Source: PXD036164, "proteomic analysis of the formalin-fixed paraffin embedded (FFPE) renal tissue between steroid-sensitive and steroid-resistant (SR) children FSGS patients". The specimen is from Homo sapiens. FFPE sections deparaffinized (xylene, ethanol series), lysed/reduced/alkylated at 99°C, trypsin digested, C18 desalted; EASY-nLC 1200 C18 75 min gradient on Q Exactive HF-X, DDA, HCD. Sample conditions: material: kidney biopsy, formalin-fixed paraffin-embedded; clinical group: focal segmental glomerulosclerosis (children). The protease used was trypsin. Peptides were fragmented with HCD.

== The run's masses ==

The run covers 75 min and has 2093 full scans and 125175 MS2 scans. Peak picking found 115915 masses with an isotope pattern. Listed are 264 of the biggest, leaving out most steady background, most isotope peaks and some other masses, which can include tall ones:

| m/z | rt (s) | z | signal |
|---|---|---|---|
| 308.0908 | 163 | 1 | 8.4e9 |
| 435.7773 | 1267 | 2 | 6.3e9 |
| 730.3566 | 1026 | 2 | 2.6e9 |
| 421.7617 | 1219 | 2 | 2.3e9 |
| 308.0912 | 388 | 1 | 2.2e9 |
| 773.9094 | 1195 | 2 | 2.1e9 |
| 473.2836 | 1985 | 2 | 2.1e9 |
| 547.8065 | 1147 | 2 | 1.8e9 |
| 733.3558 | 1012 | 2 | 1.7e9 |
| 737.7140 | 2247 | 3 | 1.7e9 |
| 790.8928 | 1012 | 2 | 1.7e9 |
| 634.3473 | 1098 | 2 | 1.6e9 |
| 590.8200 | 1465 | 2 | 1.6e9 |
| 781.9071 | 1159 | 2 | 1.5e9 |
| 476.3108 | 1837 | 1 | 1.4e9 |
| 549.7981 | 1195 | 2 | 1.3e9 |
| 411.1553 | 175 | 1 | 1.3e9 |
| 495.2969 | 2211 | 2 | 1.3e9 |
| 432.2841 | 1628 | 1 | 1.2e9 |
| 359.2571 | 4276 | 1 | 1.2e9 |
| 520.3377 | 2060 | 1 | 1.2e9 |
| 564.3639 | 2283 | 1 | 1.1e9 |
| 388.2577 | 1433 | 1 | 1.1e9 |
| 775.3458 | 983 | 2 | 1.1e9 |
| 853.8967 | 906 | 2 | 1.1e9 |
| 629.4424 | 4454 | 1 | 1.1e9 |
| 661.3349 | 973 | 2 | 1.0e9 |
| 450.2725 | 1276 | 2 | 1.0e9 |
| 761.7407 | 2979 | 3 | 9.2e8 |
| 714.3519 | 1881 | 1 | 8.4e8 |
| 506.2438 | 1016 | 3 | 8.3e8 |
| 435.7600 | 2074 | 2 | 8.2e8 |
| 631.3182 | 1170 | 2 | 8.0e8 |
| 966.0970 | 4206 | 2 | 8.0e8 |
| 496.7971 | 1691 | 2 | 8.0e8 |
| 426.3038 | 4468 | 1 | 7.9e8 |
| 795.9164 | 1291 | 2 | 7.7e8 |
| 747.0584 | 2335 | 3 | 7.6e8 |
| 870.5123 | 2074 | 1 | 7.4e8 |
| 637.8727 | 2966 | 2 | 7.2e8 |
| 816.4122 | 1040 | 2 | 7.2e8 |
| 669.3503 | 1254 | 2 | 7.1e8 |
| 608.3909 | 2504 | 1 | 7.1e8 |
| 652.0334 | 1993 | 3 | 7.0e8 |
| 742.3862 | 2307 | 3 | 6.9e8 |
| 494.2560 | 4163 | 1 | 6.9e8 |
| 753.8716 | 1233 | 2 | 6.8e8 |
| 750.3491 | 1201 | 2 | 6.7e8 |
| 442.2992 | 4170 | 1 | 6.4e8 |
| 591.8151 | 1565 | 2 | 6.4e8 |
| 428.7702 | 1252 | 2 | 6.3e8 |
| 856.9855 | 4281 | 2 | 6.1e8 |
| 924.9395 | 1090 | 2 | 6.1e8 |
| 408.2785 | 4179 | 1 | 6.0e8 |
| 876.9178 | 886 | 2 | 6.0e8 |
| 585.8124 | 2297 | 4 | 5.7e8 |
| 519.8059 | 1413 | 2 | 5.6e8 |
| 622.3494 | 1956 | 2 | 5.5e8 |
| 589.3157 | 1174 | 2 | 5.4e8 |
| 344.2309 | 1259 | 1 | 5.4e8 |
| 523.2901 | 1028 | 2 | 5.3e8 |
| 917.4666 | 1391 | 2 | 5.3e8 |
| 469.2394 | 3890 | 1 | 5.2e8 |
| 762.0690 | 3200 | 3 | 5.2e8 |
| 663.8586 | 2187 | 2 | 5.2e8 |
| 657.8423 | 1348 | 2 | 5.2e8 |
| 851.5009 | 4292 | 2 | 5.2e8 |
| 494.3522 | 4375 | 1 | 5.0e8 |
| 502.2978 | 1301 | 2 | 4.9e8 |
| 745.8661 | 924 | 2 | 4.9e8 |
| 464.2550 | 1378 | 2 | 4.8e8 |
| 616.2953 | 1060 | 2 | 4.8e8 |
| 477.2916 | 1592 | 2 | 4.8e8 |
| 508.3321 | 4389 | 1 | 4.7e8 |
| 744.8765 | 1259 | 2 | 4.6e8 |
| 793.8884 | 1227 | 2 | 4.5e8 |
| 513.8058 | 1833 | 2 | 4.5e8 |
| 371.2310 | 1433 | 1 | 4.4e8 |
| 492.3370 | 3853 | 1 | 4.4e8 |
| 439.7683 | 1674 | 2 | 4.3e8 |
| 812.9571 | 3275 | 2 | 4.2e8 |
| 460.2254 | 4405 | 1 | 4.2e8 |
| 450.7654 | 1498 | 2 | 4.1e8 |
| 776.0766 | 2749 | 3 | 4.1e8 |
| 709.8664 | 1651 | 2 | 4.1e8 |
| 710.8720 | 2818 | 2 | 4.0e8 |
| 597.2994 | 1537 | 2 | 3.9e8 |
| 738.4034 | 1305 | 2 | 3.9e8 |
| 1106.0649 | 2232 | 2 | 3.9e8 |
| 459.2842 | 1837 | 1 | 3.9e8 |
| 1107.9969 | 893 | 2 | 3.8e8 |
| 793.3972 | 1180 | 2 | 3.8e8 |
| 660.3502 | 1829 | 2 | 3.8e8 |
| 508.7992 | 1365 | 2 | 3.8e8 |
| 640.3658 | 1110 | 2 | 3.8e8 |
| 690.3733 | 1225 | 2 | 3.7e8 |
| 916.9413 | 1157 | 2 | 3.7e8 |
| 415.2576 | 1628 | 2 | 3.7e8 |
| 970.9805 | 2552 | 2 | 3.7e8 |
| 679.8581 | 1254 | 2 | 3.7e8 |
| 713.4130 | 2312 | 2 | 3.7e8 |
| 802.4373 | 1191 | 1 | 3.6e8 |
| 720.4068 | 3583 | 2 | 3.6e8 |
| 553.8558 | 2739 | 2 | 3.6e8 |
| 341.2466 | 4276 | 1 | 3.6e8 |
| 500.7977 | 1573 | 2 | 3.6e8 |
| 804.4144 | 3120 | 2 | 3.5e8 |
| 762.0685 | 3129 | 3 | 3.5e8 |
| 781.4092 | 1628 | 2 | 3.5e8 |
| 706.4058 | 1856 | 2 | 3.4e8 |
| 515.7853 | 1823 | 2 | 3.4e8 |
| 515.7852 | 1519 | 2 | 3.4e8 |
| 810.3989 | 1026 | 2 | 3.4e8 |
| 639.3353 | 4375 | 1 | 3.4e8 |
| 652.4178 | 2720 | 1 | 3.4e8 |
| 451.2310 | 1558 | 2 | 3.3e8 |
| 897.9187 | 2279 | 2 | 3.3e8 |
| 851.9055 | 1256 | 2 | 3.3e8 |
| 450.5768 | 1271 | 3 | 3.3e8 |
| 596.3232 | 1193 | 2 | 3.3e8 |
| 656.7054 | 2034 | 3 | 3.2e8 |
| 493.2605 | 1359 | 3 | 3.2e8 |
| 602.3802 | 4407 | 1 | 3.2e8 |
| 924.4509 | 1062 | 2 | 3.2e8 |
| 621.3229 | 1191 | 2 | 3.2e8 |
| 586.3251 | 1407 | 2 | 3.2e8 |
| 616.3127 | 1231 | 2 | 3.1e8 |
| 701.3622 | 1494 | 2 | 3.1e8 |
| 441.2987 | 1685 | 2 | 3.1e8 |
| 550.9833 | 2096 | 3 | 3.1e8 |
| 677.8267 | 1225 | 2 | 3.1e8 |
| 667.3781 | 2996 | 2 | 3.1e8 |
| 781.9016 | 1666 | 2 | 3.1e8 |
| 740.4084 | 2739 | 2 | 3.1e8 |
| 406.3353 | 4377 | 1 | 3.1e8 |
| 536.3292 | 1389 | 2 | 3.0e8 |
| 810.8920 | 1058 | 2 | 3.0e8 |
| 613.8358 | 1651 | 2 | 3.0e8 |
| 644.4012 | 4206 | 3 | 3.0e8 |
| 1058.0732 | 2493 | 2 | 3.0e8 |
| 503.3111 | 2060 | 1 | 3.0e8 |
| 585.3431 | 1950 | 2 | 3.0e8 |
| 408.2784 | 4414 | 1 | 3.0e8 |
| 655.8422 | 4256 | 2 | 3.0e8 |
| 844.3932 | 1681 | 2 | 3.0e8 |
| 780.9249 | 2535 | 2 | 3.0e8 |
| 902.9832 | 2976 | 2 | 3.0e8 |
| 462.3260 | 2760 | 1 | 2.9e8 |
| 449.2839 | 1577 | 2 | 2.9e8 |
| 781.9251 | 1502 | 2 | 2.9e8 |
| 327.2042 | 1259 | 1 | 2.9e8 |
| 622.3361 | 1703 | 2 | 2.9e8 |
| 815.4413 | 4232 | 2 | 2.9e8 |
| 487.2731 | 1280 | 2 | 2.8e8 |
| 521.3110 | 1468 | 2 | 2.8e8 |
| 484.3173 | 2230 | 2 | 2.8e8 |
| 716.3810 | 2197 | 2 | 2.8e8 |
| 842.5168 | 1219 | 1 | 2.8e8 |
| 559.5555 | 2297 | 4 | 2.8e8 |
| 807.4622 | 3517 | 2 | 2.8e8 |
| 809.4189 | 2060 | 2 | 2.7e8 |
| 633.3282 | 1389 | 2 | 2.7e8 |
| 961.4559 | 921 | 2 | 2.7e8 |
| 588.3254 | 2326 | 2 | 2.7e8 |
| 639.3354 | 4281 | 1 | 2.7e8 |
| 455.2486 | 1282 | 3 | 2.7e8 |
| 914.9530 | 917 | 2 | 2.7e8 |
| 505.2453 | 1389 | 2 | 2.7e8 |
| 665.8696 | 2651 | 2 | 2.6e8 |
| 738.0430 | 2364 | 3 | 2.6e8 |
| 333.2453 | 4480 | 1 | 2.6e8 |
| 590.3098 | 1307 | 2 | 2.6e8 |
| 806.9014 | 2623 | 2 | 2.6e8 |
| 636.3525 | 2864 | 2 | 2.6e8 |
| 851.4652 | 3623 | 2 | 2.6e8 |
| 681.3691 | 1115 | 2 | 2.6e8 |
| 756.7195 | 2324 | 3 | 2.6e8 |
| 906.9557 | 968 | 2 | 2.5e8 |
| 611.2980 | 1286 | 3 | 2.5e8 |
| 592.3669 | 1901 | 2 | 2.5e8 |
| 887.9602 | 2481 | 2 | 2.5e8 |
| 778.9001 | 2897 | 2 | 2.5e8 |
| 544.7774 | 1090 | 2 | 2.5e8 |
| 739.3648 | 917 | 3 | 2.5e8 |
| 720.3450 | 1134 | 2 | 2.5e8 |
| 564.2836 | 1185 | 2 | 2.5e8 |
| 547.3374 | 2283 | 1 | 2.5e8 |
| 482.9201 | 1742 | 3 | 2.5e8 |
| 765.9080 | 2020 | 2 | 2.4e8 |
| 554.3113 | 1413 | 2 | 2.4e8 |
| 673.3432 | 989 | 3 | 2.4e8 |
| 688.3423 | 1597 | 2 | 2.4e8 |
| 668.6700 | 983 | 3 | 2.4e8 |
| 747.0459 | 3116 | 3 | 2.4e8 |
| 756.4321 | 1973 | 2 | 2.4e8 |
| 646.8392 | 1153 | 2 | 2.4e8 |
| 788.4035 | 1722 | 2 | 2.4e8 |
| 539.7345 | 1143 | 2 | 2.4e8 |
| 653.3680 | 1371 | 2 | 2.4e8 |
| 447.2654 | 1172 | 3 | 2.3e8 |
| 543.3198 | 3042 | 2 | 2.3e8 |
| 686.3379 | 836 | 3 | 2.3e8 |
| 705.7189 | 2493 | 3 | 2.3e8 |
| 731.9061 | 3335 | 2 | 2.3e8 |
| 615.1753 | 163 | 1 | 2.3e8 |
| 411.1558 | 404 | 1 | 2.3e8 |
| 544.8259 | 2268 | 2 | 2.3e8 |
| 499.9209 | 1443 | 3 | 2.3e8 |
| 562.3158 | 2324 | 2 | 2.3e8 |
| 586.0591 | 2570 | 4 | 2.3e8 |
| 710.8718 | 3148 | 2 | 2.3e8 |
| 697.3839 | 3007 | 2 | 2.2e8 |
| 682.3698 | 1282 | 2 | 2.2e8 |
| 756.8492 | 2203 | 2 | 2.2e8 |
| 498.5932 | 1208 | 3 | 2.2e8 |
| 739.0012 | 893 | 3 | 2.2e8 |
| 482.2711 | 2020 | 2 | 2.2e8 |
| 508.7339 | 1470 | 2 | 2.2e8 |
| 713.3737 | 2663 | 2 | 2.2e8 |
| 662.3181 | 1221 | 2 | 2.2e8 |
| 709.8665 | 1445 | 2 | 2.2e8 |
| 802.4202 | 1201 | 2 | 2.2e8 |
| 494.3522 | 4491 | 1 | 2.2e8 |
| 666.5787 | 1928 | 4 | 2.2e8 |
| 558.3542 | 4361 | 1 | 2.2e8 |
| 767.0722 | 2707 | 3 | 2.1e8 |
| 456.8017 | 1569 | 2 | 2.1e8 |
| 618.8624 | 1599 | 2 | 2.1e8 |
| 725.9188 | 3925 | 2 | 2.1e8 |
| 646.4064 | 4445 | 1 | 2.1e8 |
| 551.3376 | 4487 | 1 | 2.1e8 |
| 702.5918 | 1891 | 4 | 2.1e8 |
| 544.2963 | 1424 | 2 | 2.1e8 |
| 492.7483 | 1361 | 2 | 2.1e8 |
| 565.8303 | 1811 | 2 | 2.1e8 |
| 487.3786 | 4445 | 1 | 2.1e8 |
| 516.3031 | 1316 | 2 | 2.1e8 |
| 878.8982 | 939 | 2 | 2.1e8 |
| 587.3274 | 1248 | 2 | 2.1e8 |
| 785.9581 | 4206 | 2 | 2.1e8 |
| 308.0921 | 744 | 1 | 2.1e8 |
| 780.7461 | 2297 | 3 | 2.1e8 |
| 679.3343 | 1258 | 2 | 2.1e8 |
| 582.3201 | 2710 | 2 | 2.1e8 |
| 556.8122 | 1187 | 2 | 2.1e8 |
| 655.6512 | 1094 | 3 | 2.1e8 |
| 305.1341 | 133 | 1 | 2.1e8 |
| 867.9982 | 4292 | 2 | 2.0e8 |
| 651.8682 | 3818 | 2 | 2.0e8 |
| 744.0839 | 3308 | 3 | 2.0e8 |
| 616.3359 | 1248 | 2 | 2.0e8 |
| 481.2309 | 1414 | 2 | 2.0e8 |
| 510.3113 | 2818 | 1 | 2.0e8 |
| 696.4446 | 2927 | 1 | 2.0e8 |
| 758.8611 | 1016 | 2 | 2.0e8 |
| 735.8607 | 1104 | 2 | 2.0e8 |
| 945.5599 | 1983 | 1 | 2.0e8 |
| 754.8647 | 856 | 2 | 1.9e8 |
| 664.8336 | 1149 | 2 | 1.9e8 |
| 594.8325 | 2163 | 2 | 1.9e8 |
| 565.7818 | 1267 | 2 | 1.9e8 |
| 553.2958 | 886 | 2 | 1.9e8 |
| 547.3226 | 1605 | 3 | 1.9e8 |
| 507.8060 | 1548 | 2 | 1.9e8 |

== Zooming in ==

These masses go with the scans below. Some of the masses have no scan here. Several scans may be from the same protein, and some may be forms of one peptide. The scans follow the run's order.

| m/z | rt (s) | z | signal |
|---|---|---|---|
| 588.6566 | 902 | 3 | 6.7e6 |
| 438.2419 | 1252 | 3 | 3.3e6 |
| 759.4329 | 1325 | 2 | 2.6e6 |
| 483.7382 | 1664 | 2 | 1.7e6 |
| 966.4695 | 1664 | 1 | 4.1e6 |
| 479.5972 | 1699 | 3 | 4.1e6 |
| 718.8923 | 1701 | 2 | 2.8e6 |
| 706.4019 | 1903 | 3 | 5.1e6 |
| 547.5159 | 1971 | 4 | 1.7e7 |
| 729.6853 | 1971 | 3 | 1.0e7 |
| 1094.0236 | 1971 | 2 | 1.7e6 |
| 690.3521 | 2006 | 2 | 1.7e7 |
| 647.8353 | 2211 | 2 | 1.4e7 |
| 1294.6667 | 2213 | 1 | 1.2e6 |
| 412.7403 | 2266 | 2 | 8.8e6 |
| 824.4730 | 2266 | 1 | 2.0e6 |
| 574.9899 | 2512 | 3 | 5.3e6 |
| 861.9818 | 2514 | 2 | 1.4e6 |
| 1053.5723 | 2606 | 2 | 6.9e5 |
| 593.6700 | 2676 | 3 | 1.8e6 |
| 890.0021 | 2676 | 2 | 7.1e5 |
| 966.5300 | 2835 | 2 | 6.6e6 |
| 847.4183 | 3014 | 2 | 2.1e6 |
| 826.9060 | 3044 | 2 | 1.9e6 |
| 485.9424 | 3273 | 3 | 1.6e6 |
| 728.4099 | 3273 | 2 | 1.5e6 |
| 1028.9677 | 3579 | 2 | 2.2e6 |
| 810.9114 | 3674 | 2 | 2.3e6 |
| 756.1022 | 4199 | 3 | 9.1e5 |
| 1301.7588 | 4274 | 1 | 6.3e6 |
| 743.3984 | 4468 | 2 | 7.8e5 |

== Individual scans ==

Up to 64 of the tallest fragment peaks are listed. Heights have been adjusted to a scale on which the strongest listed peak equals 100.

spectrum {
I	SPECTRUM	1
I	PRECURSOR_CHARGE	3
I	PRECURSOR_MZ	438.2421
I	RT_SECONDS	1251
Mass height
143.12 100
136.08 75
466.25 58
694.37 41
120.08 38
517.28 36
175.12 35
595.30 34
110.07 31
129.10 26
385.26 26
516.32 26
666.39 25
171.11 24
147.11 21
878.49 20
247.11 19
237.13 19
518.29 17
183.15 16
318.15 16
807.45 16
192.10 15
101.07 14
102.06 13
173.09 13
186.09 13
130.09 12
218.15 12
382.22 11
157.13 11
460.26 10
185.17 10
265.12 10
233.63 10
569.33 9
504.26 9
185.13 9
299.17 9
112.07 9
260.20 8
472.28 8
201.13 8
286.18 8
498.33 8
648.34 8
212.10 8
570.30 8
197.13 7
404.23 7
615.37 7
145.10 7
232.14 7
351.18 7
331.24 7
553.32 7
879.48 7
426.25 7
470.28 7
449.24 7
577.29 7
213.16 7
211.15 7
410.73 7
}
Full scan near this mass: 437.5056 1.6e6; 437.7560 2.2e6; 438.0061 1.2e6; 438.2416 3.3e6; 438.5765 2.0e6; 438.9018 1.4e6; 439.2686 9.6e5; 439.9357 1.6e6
Assignment: AVYTALVEPHGR
Match confidence: 99%
Alternative assignments: none
Protein: Serine hydroxymethyltransferase, cytosolic (SHMT1, P34896)
Marked peaks:
- Imm-E, 102.06
- Imm-H, 110.07
- Imm-Y, 136.08
- a2, 143.12
- internal-TA-CO, 145.10
- internal-AL-CO, 157.13
- b2, 171.11
- internal-TA, 173.09
- y1, 175.12
- internal-AL, 185.13
- internal-LV-CO, 185.17
- internal-LV, 213.16
- y2, 232.14
- y4++, 233.63
- internal-YT-CO, 237.13
- internal-YT-H2O, 247.11
- internal-YT, 265.12
- internal-TAL, 286.18
- y7++, 404.23
- internal-YTAL, 449.24
- y4, 466.25
- y5-H2O, 577.29
- y5, 595.30
- y6, 694.37
- y7, 807.45
- y8, 878.49

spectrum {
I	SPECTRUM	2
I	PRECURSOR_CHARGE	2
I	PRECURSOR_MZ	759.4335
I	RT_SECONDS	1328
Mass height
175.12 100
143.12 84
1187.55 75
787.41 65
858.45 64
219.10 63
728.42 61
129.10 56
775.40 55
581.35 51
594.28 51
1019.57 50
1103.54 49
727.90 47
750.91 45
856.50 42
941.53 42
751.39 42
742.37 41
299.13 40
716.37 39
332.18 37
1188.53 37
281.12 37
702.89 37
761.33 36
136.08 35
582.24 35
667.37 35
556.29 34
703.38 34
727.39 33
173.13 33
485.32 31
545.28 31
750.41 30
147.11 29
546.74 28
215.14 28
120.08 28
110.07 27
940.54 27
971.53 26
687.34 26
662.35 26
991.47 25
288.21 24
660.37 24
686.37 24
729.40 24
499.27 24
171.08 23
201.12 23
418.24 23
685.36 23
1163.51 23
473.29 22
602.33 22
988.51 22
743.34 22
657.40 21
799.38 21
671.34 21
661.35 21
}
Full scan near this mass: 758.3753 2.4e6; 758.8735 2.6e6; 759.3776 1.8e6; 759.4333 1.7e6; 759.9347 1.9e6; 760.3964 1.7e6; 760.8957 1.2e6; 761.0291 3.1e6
Assignment: none found

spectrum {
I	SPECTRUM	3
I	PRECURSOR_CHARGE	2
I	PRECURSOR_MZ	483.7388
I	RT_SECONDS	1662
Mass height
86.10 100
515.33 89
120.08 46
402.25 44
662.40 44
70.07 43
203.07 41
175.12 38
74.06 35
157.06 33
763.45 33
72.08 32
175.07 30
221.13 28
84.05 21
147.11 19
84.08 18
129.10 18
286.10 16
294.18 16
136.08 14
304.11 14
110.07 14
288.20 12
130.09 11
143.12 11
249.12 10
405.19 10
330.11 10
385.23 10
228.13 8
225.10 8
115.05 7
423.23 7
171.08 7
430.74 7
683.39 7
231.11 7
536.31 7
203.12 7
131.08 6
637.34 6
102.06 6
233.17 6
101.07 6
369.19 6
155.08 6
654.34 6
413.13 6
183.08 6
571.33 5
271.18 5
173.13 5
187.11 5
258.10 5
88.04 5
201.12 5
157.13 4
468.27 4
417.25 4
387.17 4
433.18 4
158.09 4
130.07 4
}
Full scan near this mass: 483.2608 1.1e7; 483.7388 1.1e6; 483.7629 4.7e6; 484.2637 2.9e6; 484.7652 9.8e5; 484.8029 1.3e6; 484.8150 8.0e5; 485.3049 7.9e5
Assignment: [Gln->pyro-Glu]-QAM[Oxidation]TLEFK
Match confidence: 99%
Alternative assignments: none
Protein: Serine hydroxymethyltransferase, cytosolic (SHMT1, P34896)
Marked peaks:
- Imm-T, 74.06
- a1, 84.05
- Imm-K-NH3, 84.08
- Imm-L/I, 86.10
- Imm-Q, 101.07
- Imm-E, 102.06
- Imm-F, 120.08
- y1-H2O, 129.10
- y1-NH3, 130.09
- y1, 147.11
- a2, 155.08
- b2, 183.08
- y2, 294.18
- b3, 330.11
- y3, 423.23
- y4, 536.31
- y5, 637.34
Likely interfering peptide: SDTFINLR (2+), giving y1 175.12, b2 203.07, y2 288.20, b3 304.11, y3 402.25, y4 515.33, y5 662.40, y6 763.45

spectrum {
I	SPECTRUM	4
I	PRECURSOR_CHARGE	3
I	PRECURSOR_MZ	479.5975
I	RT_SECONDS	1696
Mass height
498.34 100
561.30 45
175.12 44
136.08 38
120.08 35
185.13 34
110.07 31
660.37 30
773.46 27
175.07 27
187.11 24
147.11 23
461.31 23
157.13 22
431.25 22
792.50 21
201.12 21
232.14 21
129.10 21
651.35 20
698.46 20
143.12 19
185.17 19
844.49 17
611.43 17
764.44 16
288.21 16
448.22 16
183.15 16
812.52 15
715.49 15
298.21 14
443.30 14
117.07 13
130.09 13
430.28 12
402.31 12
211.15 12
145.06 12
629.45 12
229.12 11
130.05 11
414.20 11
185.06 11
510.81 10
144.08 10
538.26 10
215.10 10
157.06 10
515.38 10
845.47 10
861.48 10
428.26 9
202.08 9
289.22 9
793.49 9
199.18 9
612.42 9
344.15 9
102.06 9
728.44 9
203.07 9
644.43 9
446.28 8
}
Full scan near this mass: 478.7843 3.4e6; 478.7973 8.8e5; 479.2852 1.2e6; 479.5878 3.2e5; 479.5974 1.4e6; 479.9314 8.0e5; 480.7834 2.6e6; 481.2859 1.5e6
Assignment: DSDVEVYNIIK[Methyl]K
Match confidence: 75%
Alternative assignments: none
Protein: Serine hydroxymethyltransferase, cytosolic (SHMT1, P34896), if the peptide is right
Marked peaks:
- Imm-E, 102.06
- y1-H2O, 129.10
- y1-NH3, 130.09
- Imm-Y, 136.08
- y1, 147.11
- a2, 175.07
- b2-H2O, 185.06
- b2, 203.07
- y2, 289.22
- y3, 402.31
- y8++, 510.81
- y4, 515.38
- y5-NH3, 612.42
- y5, 629.45
- y6, 792.50

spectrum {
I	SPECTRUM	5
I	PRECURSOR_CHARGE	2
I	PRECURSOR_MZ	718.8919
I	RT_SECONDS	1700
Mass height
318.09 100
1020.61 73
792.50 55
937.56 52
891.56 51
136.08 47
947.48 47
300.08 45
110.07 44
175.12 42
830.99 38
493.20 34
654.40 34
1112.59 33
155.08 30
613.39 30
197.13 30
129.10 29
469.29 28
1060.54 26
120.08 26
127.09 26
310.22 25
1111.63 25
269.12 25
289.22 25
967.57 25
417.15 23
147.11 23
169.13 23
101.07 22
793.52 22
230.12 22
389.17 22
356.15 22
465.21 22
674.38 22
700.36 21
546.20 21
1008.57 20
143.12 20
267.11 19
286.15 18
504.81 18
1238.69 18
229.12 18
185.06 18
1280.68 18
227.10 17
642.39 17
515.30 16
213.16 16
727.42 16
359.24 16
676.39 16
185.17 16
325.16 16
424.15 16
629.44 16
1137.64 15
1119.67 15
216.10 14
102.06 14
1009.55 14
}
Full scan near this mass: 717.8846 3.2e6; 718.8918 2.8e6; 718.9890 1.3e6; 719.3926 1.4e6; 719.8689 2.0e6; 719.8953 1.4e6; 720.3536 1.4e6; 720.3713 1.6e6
Assignment: DSDVEVYNIIK[Methyl]K
Match confidence: 90%
Alternative assignments: none
Protein: Serine hydroxymethyltransferase, cytosolic (SHMT1, P34896)
Marked peaks:
- Imm-E, 102.06
- y1-H2O, 129.10
- Imm-Y, 136.08
- y1, 147.11
- b2-H2O, 185.06
- y2, 289.22
- b3-H2O, 300.08
- b3, 318.09
- a4, 389.17
- b4, 417.15
- b5, 546.20
- y5, 629.44
- y6, 792.50
- y7, 891.56
- y8, 1020.61
- y9, 1119.67

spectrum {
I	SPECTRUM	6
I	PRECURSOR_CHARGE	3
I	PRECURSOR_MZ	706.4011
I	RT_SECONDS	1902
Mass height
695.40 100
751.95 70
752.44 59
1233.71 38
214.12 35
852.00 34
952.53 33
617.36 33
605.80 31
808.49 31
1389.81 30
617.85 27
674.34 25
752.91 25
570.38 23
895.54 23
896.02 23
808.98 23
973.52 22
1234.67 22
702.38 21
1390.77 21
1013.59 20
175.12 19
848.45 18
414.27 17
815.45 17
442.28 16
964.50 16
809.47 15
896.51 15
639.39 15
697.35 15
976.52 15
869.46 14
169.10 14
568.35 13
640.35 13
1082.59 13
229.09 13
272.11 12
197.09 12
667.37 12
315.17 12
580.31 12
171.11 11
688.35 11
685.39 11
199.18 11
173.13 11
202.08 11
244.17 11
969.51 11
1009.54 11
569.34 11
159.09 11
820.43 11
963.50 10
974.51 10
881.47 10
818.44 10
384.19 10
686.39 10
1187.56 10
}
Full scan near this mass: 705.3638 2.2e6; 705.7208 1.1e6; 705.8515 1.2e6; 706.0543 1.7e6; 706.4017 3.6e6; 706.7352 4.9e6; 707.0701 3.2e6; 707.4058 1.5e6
Assignment: VNNSSLIGVGYTQTLRPGVK[Methyl]
Match confidence: 35%
Alternative assignments: none
Protein: Non-selective voltage-gated ion channel VDAC2 (VDAC2, P45880), if the peptide is right
Marked peaks:
- b2-NH3, 197.09
- b2, 214.12
- y4, 414.27
- y5, 570.38
- y11++, 617.36
- y13-H2O++, 686.39
- y13++, 695.40
- y14++, 751.95
- y15++, 808.49
- y16++, 852.00
- y8-NH3, 895.54
- y18++, 952.53
- y19++, 1009.54
- y11, 1233.71
- y13, 1389.81

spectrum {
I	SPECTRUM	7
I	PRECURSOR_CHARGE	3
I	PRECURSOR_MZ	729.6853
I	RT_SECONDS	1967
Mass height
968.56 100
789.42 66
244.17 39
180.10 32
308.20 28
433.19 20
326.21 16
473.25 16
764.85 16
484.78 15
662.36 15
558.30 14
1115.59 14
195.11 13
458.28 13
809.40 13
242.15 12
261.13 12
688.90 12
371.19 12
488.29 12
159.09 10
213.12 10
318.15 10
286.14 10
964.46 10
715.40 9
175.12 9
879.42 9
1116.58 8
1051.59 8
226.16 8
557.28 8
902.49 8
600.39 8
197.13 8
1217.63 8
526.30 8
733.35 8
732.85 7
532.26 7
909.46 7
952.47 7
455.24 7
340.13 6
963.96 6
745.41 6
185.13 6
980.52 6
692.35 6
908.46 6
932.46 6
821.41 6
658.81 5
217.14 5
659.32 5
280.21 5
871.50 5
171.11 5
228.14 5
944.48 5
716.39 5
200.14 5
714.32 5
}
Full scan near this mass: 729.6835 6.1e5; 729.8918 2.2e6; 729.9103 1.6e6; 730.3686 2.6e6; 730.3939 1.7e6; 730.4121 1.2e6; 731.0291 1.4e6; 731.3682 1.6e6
Assignment: IM[Oxidation]GLDLPDGGHLTHGFM[Oxidation]TDK
Match confidence: 90%
Alternative assignments: none
Protein: Serine hydroxymethyltransferase, cytosolic (SHMT1, P34896)
Marked peaks:
- b2-CH4SO, 197.13
- b2, 261.13
- b3, 318.15
- y12++, 658.81
- y6, 714.32
- y14-CH4SO++, 732.85
- y14-CH4SO++ 13C, 733.35
- y14++, 764.85
- y15++, 821.41
- y18++, 963.96
- y18++ 13C, 964.46
- b12-H2O, 1217.63

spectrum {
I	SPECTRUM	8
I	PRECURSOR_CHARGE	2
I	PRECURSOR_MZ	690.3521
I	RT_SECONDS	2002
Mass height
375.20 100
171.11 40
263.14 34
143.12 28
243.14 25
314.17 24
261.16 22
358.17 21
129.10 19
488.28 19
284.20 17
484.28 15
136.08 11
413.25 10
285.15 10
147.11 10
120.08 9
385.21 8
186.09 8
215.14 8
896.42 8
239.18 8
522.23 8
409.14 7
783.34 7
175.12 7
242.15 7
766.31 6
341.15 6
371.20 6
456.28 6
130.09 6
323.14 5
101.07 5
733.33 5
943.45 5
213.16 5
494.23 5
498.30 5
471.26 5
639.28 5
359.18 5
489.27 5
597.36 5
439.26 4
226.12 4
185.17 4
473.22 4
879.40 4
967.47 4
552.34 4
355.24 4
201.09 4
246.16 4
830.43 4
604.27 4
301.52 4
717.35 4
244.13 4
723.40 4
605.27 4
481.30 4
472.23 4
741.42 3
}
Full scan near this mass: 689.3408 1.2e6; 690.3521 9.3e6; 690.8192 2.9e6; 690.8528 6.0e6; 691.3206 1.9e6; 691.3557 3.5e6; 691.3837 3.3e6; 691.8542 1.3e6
Assignment: AVLEALGSC[Trioxidation]LNNK
Match confidence: 90%
Alternative assignments: none
Protein: Serine hydroxymethyltransferase, cytosolic (SHMT1, P34896)
Marked peaks:
- y1-H2O, 129.10
- y1-NH3, 130.09
- a2, 143.12
- y1, 147.11
- b2, 171.11
- internal-VL-CO, 185.17
- internal-EA, 201.09
- internal-VL, 213.16
- internal-LE-CO, 215.14
- internal-ALG, 242.15
- internal-LE, 243.14
- y2-NH3, 244.13
- y2, 261.16
- b3, 284.20
- internal-LEA, 314.17
- y3-NH3, 358.17
- internal-EALG, 371.20
- y3, 375.20
- internal-LGSC[Trioxidation], 409.14
- b4, 413.25
- y4-NH3, 471.26
- b5, 484.28
- y4, 488.28
- b6, 597.36
- y5, 639.28
- b8-H2O, 723.40
- b8, 741.42
- y7-NH3, 766.31
- y7, 783.34
- y8-NH3, 879.40
- y8, 896.42
- y9, 967.47

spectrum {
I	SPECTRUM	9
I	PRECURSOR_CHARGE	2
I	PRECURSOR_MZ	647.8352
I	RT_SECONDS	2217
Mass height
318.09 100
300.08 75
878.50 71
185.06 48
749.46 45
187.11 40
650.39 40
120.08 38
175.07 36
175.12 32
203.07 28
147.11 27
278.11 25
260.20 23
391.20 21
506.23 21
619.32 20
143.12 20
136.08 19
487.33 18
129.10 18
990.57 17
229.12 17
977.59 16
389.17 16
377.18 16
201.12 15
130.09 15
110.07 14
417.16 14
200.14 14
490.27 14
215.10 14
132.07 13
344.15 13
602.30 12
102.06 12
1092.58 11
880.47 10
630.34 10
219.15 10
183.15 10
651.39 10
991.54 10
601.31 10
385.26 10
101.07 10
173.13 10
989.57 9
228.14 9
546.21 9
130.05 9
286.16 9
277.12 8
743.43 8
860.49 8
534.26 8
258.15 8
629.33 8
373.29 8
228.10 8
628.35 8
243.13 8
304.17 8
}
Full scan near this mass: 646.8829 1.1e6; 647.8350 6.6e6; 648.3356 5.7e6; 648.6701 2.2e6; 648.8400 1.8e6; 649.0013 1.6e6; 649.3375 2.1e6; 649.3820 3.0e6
Relative to scan 5, the neutral mass is about 142.11 Da lighter. Shared peaks include scan 5's b3, b4, b5 and y1. Moved by the same mass: that scan's y5 to 487.33 (y4 here), y6 to 650.39 (y5 here), y7 to 749.46 (y6 here), y8 to 878.50 (y7 here).
Assignment: DSDVEVYNIIK
Match confidence: 99%
Alternative assignments: none
Protein: Serine hydroxymethyltransferase, cytosolic (SHMT1, P34896)
Marked peaks:
- Imm-E, 102.06
- y1-H2O, 129.10
- y1-NH3, 130.09
- Imm-Y, 136.08
- y1, 147.11
- a2, 175.07
- b2-H2O, 185.06
- internal-NI-CO, 200.14
- b2, 203.07
- internal-NI, 228.14
- y2, 260.20
- internal-YN, 278.11
- b3-H2O, 300.08
- b3, 318.09
- internal-DVE, 344.15
- y3, 373.29
- internal-VYN, 377.18
- a4, 389.17
- internal-YNI, 391.20
- b4, 417.16
- y4, 487.33
- internal-VYNI, 490.27
- b5, 546.21
- y5, 650.39
- y6, 749.46
- y7-H2O, 860.49
- y7, 878.50
- y9, 1092.58

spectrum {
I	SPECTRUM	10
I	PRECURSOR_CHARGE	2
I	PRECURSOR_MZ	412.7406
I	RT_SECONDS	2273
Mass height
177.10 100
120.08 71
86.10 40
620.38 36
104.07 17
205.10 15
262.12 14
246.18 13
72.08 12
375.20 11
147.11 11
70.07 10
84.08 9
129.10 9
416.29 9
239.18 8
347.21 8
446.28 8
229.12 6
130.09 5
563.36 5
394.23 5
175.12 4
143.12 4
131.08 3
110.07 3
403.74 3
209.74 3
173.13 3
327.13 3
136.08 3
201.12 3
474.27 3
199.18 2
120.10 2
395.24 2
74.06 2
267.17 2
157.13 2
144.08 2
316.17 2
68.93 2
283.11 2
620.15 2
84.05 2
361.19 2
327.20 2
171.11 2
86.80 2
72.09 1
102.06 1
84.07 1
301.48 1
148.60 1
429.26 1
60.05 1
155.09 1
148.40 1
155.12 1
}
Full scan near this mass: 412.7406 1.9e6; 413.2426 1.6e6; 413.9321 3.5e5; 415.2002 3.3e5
Assignment: GFGFGLVK
Match confidence: 99%
Alternative assignments: none
Protein: Non-selective voltage-gated ion channel VDAC2 (VDAC2, P45880)
Marked peaks:
- Imm-V, 72.08
- Imm-K-NH3, 84.08
- Imm-L/I, 86.10
- Imm-F, 120.08
- y1-H2O, 129.10
- y1-NH3, 130.09
- internal-GL-CO, 143.12
- y1, 147.11
- internal-GL, 171.11
- a2, 177.10
- b2, 205.10
- y2, 246.18
- b3, 262.12
- internal-GFGL, 375.20
- p-H2O++, 403.74
- y4, 416.29
- y5, 563.36
- y6, 620.38

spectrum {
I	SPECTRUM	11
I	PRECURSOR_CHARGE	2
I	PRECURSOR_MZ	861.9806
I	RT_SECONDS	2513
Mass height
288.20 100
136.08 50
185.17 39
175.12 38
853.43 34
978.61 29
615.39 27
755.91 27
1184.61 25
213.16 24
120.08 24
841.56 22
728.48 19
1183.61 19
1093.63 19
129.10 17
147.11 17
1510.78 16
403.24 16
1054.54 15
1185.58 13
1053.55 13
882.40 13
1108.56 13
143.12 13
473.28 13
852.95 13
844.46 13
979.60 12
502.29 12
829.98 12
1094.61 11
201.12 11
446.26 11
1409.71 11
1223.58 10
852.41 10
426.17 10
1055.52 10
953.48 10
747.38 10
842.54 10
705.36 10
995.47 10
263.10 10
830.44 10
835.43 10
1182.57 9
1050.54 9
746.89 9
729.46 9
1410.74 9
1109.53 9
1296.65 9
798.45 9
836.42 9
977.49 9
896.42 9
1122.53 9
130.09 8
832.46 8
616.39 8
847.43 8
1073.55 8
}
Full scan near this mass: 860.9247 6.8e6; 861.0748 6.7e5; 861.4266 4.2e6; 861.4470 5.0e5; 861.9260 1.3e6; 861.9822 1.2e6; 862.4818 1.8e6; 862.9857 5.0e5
Assignment: IVTGGSDN[Deamidated]HLILVDLR
Match confidence: 98%
Alternative assignments: none
Protein: Serine hydroxymethyltransferase, cytosolic (SHMT1, P34896)
Marked peaks:
- y1, 175.12
- a2, 185.17
- internal-VT, 201.12
- b2, 213.16
- y2, 288.20
- y4, 502.29
- y5, 615.39
- y13++, 705.36
- y6, 728.48
- y14-H2O++, 746.89
- y14-NH3++, 747.38
- y14++, 755.91
- y7, 841.56
- b9, 882.40
- y8, 978.61
- b10, 995.47
- y9, 1093.63
- b11, 1108.56
- y13, 1409.71
- y14, 1510.78

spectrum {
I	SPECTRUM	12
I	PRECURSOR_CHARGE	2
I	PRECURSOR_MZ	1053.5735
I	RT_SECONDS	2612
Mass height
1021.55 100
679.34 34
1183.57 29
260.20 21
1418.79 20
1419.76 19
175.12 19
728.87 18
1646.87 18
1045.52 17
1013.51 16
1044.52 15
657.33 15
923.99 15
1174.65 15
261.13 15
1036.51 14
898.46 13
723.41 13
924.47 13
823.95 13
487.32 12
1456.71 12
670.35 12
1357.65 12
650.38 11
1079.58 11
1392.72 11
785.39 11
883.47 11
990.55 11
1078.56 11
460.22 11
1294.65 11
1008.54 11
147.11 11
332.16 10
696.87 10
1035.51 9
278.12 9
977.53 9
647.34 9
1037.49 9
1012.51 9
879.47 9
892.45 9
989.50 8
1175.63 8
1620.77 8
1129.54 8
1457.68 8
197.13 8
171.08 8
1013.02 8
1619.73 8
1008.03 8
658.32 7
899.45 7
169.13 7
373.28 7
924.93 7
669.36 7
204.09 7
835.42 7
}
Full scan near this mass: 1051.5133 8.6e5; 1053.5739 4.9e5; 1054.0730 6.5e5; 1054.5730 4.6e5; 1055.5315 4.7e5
Against scan 9, the neutral mass is about 811.48 Da heavier. The peaks in common include that scan's y1, y2, y3, y4 and y5.
Assignment: M[Oxidation]LAQPLK[Methyl]DSDVEVYNIIK
Match confidence: 75%
Alternative assignments: M[Oxidation]LAQPLKDSD[Methyl]VEVYNIIK (confidence 5%)
Protein: Serine hydroxymethyltransferase, cytosolic (SHMT1, P34896), if the peptide is right
Marked peaks for the leading candidate:
- y1, 147.11
- b2-CH4SO, 197.13
- y2, 260.20
- b2, 261.13
- b3, 332.16
- y3, 373.28
- b4, 460.22
- y4, 487.32
- y5, 650.38
- internal-PLK[Methyl]DSD, 670.35
- b12++, 679.34
- b13++, 728.87
- y14++, 823.95
- y15-NH3++, 879.47
- b10, 1129.54
- y11, 1294.65
- b12, 1357.65
- y12-NH3, 1419.76
- b13, 1456.71
- y14, 1646.87

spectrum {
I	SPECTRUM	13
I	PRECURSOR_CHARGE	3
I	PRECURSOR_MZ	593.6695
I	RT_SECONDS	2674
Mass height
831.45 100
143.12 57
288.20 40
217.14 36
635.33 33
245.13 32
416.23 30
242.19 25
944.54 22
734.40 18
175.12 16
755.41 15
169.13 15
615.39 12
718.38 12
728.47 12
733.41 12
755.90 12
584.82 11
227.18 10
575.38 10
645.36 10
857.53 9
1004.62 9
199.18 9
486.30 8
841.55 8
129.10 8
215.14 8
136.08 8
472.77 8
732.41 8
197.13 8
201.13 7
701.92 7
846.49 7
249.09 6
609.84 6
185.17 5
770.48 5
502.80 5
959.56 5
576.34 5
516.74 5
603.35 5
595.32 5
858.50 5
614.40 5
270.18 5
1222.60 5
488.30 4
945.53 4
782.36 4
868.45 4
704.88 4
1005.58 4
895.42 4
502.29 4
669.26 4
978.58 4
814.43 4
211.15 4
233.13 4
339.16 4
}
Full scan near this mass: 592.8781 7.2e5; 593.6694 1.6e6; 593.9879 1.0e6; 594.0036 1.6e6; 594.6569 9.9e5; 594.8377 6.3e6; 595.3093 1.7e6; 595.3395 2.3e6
Against scan 11, this peptide measures about 56.04 Da heavier. The peaks in common include scan 11's y1, y2, y5, y6 and y7.
Assignment: [Carbamidomethyl]-IVTGGSDNHLILVDLR
Match confidence: 70%
Alternative assignments: none
Protein: Serine hydroxymethyltransferase, cytosolic (SHMT1, P34896), if the peptide is right
Marked peaks:
- a1, 143.12
- y1, 175.12
- a2, 242.19
- b2, 270.18
- y2, 288.20
- y5, 615.39
- y13++, 704.88
- y6, 728.47
- y14++, 755.41
- y7, 841.55

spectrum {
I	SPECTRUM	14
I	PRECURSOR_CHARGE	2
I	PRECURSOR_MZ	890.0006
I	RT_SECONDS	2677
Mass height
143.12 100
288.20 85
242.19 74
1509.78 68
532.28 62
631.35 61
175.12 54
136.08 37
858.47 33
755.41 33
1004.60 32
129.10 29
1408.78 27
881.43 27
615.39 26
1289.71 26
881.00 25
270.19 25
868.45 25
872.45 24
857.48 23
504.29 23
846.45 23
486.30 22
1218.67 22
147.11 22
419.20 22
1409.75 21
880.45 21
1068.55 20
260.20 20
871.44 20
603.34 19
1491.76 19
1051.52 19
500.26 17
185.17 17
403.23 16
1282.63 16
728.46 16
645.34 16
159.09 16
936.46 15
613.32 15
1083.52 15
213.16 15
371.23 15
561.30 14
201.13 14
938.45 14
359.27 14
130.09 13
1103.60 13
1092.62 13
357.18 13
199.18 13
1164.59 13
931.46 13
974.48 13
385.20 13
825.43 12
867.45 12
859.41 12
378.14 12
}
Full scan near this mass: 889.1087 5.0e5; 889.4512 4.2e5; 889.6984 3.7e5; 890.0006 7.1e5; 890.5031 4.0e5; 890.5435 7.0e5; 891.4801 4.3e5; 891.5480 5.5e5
Assignment: [Carbamidomethyl]-IVTGGSDNHLILVDLR
Match confidence: 40%
Alternative assignments: none
Protein: Serine hydroxymethyltransferase, cytosolic (SHMT1, P34896), if the peptide is right
Marked peaks:
- a1, 143.12
- y1, 175.12
- a2, 242.19
- b2, 270.19
- y2, 288.20
- b3, 371.23
- y3, 403.23
- y5, 615.39
- y6, 728.46
- y14++, 755.41
- p-H2O++, 881.00
- b10, 1051.52
- b11, 1164.59
- y13, 1408.78
- b14, 1491.76
- y14, 1509.78

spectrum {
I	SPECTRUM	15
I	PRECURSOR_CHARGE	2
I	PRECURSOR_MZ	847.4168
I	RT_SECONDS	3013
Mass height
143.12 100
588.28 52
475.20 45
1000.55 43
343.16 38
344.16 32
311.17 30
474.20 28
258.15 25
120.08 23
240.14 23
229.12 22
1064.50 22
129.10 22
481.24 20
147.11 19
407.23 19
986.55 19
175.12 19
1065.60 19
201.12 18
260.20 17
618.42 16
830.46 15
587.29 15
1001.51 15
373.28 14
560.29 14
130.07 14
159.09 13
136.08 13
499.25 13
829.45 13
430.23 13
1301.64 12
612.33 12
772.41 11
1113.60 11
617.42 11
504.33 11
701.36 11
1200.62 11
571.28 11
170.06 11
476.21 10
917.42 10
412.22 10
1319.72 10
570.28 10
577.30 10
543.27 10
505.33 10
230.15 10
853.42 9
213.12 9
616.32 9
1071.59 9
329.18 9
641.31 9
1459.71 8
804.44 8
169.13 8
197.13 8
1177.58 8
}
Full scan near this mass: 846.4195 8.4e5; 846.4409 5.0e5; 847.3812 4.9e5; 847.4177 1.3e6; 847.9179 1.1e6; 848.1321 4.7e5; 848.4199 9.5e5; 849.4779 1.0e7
Assignment: [Carbamidomethyl]-ISATSIFFESM[Oxidation]PYK
Match confidence: 70%
Alternative assignments: none
Protein: Serine hydroxymethyltransferase, cytosolic (SHMT1, P34896) (or a close relative), if the peptide is right
Marked peaks:
- Imm-F, 120.08
- y1-H2O, 129.10
- Imm-Y, 136.08
- a1, 143.12
- y1, 147.11
- a2, 230.15
- b2-H2O, 240.14
- b2, 258.15
- b3-H2O, 311.17
- b3, 329.18
- y3, 407.23
- b4-H2O, 412.22
- b4, 430.23
- b5-H2O, 499.25
- y5-CH4SO, 577.30
- b6-H2O, 612.33
- y5, 641.31
- y7-CH4SO, 853.42
- y7, 917.42
- y8, 1064.50
- y9, 1177.58

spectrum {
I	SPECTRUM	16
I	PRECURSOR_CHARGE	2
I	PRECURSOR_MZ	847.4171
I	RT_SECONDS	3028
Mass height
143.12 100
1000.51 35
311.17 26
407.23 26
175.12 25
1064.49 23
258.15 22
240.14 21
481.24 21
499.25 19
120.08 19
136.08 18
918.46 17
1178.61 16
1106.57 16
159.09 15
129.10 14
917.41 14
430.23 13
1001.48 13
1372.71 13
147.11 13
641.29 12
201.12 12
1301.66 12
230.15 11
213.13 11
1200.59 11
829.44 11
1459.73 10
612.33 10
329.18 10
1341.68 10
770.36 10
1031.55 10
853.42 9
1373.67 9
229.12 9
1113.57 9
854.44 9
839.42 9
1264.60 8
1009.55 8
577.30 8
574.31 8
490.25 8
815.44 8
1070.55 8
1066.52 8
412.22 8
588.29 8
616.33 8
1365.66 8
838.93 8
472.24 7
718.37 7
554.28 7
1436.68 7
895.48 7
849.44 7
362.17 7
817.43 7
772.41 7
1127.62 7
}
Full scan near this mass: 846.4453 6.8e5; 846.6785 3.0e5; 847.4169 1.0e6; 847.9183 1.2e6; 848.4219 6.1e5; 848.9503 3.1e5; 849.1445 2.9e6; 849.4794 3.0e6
Assignment: [Carbamidomethyl]-ISATSIFFESM[Oxidation]PYK
Match confidence: 70%
Alternative assignments: none
Protein: Serine hydroxymethyltransferase, cytosolic (SHMT1, P34896) (or a close relative), if the peptide is right
Marked peaks:
- Imm-F, 120.08
- y1-H2O, 129.10
- Imm-Y, 136.08
- a1, 143.12
- y1, 147.11
- internal-SI, 201.12
- a2, 230.15
- b2-H2O, 240.14
- b2, 258.15
- b3-H2O, 311.17
- b3, 329.18
- y3, 407.23
- b4-H2O, 412.22
- b4, 430.23
- b5-H2O, 499.25
- y5-CH4SO, 577.30
- b6-H2O, 612.33
- y5, 641.29
- y7, 917.41
- y8, 1064.49
- y9-CH4SO, 1113.57
- y10, 1264.60
- y11-CH4SO, 1301.66
- y11, 1365.66
- y12, 1436.68
- y13-CH4SO, 1459.73

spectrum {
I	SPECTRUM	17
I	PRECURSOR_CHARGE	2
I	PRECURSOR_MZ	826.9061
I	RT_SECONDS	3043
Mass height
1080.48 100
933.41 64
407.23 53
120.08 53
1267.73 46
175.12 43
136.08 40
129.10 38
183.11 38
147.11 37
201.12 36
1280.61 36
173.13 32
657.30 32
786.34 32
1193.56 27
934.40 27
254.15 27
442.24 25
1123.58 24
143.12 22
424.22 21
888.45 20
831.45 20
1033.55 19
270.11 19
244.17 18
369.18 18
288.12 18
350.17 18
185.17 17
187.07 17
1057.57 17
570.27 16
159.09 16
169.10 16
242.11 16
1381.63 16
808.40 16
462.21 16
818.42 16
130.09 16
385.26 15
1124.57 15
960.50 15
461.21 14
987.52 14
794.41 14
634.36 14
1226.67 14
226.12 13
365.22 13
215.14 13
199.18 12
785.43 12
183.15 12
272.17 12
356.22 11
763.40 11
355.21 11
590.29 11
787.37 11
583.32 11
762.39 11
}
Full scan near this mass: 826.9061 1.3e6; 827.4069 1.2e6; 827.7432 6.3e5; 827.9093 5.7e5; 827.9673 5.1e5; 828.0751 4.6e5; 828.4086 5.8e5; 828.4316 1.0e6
Assignment: ISATSIFFESM[Dioxidation]PYK
Match confidence: 90%
Alternative assignments: none
Protein: Serine hydroxymethyltransferase, cytosolic (SHMT1, P34896) (or a close relative)
Marked peaks:
- Imm-F, 120.08
- y1-H2O, 129.10
- y1-NH3, 130.09
- Imm-Y, 136.08
- y1, 147.11
- a2, 173.13
- b2-H2O, 183.11
- b2, 201.12
- a3, 244.17
- b3-H2O, 254.15
- b3, 272.17
- b4-H2O, 355.21
- y3, 407.23
- b5-H2O, 442.24
- y4, 570.27
- y5, 657.30
- y6, 786.34
- y7, 933.41
- y8, 1080.48
- y9, 1193.56
- y10, 1280.61
- y11, 1381.63

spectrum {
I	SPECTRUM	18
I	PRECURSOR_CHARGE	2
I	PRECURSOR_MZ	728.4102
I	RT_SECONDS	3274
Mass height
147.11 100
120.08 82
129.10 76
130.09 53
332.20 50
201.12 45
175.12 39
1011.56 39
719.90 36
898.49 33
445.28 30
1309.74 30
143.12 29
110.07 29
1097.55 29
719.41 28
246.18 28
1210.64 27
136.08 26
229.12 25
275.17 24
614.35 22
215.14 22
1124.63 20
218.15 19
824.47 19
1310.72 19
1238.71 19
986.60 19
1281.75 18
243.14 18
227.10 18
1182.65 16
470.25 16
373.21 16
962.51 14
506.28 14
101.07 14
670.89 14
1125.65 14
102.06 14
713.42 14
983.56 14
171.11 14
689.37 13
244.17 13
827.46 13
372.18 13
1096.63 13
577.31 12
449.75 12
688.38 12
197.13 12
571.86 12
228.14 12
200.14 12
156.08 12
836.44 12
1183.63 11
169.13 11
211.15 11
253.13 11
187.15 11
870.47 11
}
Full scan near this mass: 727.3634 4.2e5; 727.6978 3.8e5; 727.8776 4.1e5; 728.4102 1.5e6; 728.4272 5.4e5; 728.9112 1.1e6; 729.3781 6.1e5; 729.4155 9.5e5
Against scan 10, the neutral mass is about 631.34 Da heavier. Recurring here: scan 10's y1 and y2. Shifted by that mass: that scan's b2 to 836.44 (b7 here).
Assignment: DIFNK[Methyl]GFGFGLVK
Match confidence: 85%
Alternative assignments: none
Protein: Non-selective voltage-gated ion channel VDAC2 (VDAC2, P45880)
Marked peaks:
- Imm-F, 120.08
- y1-H2O, 129.10
- y1-NH3, 130.09
- y1, 147.11
- a2, 201.12
- b2, 229.12
- y2, 246.18
- y11++, 614.35
- y12++, 670.89
- b6, 689.37
- p-H2O++, 719.41
- p-NH3++, 719.90
- y8, 824.47
- b7, 836.44
- b10, 1097.55
- b11, 1210.64

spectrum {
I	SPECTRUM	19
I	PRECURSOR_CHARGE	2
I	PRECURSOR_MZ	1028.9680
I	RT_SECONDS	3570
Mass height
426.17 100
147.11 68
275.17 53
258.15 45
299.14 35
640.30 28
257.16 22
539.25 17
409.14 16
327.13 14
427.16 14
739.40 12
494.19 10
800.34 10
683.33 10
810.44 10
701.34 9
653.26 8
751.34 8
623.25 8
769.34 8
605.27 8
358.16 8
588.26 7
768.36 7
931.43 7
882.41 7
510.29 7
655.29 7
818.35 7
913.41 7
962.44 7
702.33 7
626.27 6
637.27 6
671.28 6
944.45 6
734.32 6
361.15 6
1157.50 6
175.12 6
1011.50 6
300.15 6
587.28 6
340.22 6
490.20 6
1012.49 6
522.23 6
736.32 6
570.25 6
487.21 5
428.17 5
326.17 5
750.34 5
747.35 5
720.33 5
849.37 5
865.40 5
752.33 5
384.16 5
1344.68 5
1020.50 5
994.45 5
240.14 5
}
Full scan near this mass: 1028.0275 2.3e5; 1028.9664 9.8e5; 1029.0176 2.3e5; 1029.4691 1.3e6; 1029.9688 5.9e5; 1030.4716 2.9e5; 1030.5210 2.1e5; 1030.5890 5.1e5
Assignment: YYGGTEFIDELETLC[Trioxidation]QK
Match confidence: 90%
Alternative assignments: none
Protein: Serine hydroxymethyltransferase, cytosolic (SHMT1, P34896)
Marked peaks:
- y1, 147.11
- y2-H2O, 257.16
- y2-NH3, 258.15
- y2, 275.17
- a2, 299.14
- internal-IDE, 358.16
- b3, 384.16
- y3-NH3, 409.14
- y3, 426.17
- internal-TLC[Trioxidation]Q, 494.19
- y4-NH3, 522.23
- y4, 539.25
- y5, 640.30
- b6-H2O, 653.26
- b6, 671.28
- y6-H2O, 751.34
- y6, 769.34
- b7, 818.35
- y7-NH3, 865.40
- b8-H2O, 913.41
- b8, 931.43
- y8-NH3, 994.45
- b10-H2O, 1157.50

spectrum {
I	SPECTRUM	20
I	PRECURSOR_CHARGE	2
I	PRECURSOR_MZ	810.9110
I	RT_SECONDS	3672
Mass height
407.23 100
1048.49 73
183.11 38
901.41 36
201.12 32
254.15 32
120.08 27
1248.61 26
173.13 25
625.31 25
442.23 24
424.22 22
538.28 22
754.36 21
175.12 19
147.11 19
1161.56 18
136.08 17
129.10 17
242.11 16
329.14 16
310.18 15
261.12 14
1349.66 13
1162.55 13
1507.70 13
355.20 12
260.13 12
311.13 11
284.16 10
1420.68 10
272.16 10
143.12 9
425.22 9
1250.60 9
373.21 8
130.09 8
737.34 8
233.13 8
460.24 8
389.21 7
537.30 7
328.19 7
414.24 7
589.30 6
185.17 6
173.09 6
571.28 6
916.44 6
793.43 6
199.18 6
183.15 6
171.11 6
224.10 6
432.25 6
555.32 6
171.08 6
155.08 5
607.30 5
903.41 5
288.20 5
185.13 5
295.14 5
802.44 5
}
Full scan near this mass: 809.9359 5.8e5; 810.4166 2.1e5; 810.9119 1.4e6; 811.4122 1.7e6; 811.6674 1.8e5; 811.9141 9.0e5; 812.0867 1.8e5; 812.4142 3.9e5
Against scan 17, this peptide measures about 31.99 Da lighter. The peaks in common include scan 17's b2, b3, y1 and y3. Moved by the same mass: scan 17's y4 to 538.28, y5 to 625.31, y6 to 754.36, y7 to 901.41, y8 to 1048.49.
Assignment: ISATSIFFESMPYK
Match confidence: 99%
Alternative assignments: none
Protein: Serine hydroxymethyltransferase, cytosolic (SHMT1, P34896) (or a close relative)
Marked peaks:
- Imm-F, 120.08
- y1-H2O, 129.10
- y1-NH3, 130.09
- Imm-Y, 136.08
- y1, 147.11
- internal-AT-H2O, 155.08
- internal-AT, 173.09
- a2, 173.13
- b2-H2O, 183.11
- b2, 201.12
- b3-H2O, 254.15
- internal-SAT, 260.13
- b3, 272.16
- internal-FF, 295.14
- y2, 310.18
- b4-H2O, 355.20
- b4, 373.21
- y3, 407.23
- a5, 432.25
- b5-H2O, 442.23
- b5, 460.24
- y4, 538.28
- b6-H2O, 555.32
- y5-H2O, 607.30
- y5, 625.31
- y6, 754.36
- y7, 901.41
- y8, 1048.49
- y9, 1161.56
- y10, 1248.61
- y11, 1349.66
- y12, 1420.68
- y13, 1507.70

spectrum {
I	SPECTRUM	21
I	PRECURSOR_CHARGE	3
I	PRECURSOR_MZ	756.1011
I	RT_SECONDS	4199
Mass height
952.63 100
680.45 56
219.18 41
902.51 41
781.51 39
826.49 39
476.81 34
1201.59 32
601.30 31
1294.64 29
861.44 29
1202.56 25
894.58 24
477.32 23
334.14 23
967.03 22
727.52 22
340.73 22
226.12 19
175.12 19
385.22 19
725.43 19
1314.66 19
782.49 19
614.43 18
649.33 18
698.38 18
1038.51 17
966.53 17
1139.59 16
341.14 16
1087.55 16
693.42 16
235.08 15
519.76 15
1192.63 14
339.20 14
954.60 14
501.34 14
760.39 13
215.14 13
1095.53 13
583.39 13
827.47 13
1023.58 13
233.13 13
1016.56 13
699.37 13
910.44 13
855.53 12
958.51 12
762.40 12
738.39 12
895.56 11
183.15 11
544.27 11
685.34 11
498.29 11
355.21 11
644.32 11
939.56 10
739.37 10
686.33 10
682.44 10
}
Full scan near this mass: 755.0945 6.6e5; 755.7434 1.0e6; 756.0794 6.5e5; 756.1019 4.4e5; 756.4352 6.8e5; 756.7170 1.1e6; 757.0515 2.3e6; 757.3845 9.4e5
Assignment: YPEDK[Methyl]ITPENLPQILLQLK
Match confidence: 25%
Alternative assignments: YPE[Methyl]DKITPENLPQILLQLK (confidence 10%); YPED[Methyl]KITPENLPQILLQLK (confidence 5%)
Protein: Matrin-3 (MATR3, P43243), if the peptide is right
Marked peaks for the leading candidate:
- a2, 233.13
- y8++, 476.81
- y4, 501.34
- b9++, 544.27
- b10++, 601.30
- y5, 614.43
- b11-NH3++, 649.33
- y6, 727.52
- b6, 760.39
- b7, 861.44
- y8, 952.63
- b9, 1087.55
- b10, 1201.59
- b11, 1314.66

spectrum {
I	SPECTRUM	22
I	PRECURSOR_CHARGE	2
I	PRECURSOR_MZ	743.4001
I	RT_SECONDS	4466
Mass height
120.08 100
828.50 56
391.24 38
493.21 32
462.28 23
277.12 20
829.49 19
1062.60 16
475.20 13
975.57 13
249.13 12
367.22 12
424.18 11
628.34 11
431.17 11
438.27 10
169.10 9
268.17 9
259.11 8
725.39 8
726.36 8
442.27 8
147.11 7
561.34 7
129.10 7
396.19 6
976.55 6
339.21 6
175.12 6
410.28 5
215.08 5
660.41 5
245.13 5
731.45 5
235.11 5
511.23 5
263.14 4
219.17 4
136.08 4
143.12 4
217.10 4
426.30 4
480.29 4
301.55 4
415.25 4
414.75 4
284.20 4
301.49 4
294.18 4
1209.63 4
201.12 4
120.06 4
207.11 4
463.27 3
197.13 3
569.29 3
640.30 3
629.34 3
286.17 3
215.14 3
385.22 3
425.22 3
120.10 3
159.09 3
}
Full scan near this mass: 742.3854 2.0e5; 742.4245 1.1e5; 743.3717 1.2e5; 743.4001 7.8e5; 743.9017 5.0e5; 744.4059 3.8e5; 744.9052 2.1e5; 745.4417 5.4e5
Assignment: [Formyl]-TFFSFPAVVAPFK
Match confidence: 90%
Alternative assignments: none
Protein: Glycine--tRNA ligase (GARS1, P41250)
Marked peaks:
- Imm-F, 120.08
- y1-H2O, 129.10
- y1, 147.11
- internal-PA, 169.10
- internal-FS-H2O, 217.10
- internal-FS, 235.11
- internal-FP, 245.13
- a2, 249.13
- b2-H2O, 259.11
- internal-PAV, 268.17
- b2, 277.12
- y2, 294.18
- y3, 391.24
- a3, 396.19
- y8++, 414.75
- b3, 424.18
- internal-PAVVA, 438.27
- y4, 462.28
- b4-H2O, 493.21
- b4, 511.23
- y5, 561.34
- y6, 660.41
- y7, 731.45
- y8, 828.50
- y9, 975.57
- y10, 1062.60

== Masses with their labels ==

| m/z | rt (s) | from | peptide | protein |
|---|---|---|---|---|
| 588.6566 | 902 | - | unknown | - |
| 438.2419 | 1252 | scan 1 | AVYTALVEPHGR | SHMT1 |
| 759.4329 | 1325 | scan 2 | unknown | - |
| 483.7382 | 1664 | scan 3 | [Gln->pyro-Glu]-QAM[Oxidation]TLEFK | SHMT1 |
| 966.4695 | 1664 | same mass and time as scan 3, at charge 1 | [Gln->pyro-Glu]-QAM[Oxidation]TLEFK | SHMT1 |
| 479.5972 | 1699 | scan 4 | DSDVEVYNIIK[Methyl]K (uncertain) | SHMT1, if the peptide is right |
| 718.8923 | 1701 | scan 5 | DSDVEVYNIIK[Methyl]K | SHMT1 |
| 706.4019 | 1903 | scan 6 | VNNSSLIGVGYTQTLRPGVK[Methyl] (only a guess) | VDAC2, if the peptide is right |
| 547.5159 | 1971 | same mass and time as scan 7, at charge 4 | IM[Oxidation]GLDLPDGGHLTHGFM[Oxidation]TDK | SHMT1 |
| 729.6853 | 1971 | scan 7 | IM[Oxidation]GLDLPDGGHLTHGFM[Oxidation]TDK | SHMT1 |
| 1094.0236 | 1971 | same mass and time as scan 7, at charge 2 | IM[Oxidation]GLDLPDGGHLTHGFM[Oxidation]TDK | SHMT1 |
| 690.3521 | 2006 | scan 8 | AVLEALGSC[Trioxidation]LNNK | SHMT1 |
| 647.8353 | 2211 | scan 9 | DSDVEVYNIIK | SHMT1 |
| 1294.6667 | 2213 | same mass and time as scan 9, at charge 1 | DSDVEVYNIIK | SHMT1 |
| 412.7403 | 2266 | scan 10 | GFGFGLVK | VDAC2 |
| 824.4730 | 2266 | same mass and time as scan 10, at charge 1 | GFGFGLVK | VDAC2 |
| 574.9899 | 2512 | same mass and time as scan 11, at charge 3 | IVTGGSDN[Deamidated]HLILVDLR | SHMT1 |
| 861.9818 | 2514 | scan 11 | IVTGGSDN[Deamidated]HLILVDLR | SHMT1 |
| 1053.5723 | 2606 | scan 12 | M[Oxidation]LAQPLK[Methyl]DSDVEVYNIIK (uncertain) | SHMT1, if the peptide is right |
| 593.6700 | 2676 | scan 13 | [Carbamidomethyl]-IVTGGSDNHLILVDLR (uncertain) | SHMT1, if the peptide is right |
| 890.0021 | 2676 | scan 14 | [Carbamidomethyl]-IVTGGSDNHLILVDLR (only a guess) | SHMT1, if the peptide is right |
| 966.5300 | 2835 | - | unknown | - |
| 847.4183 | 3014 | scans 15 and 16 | [Carbamidomethyl]-ISATSIFFESM[Oxidation]PYK (uncertain) | SHMT1 (or a close relative), if the peptide is right |
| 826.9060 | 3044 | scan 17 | ISATSIFFESM[Dioxidation]PYK | SHMT1 (or a close relative) |
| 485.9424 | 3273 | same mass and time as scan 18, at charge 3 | DIFNK[Methyl]GFGFGLVK | VDAC2 |
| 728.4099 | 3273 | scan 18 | DIFNK[Methyl]GFGFGLVK | VDAC2 |
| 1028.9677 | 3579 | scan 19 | YYGGTEFIDELETLC[Trioxidation]QK | SHMT1 |
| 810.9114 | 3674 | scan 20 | ISATSIFFESMPYK | SHMT1 (or a close relative) |
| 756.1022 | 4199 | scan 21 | YPEDK[Methyl]ITPENLPQILLQLK (only a guess) | MATR3, if the peptide is right |
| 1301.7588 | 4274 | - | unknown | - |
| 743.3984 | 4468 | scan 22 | [Formyl]-TFFSFPAVVAPFK | GARS1 |

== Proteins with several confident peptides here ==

- Scans 1, 3, 5, 7, 8, 9, 11, 17, 19 and 20: 9 peptides of Serine hydroxymethyltransferase, cytosolic (SHMT1, P34896). These scans cover residues 28-39, 60-72, 82-98, 126-157, 160-173, 318-325 and 349-364 of its 483 residues. 1 of the peptides could also come from a close relative. Scans 4, 12, 13, 14, 15 and 16 may belong here too.
- Scans 10 and 18: 2 peptides of Non-selective voltage-gated ion channel VDAC2 (VDAC2, P45880). These scans cover residues 27-39 of its 294 residues. Scan 6 may belong here too.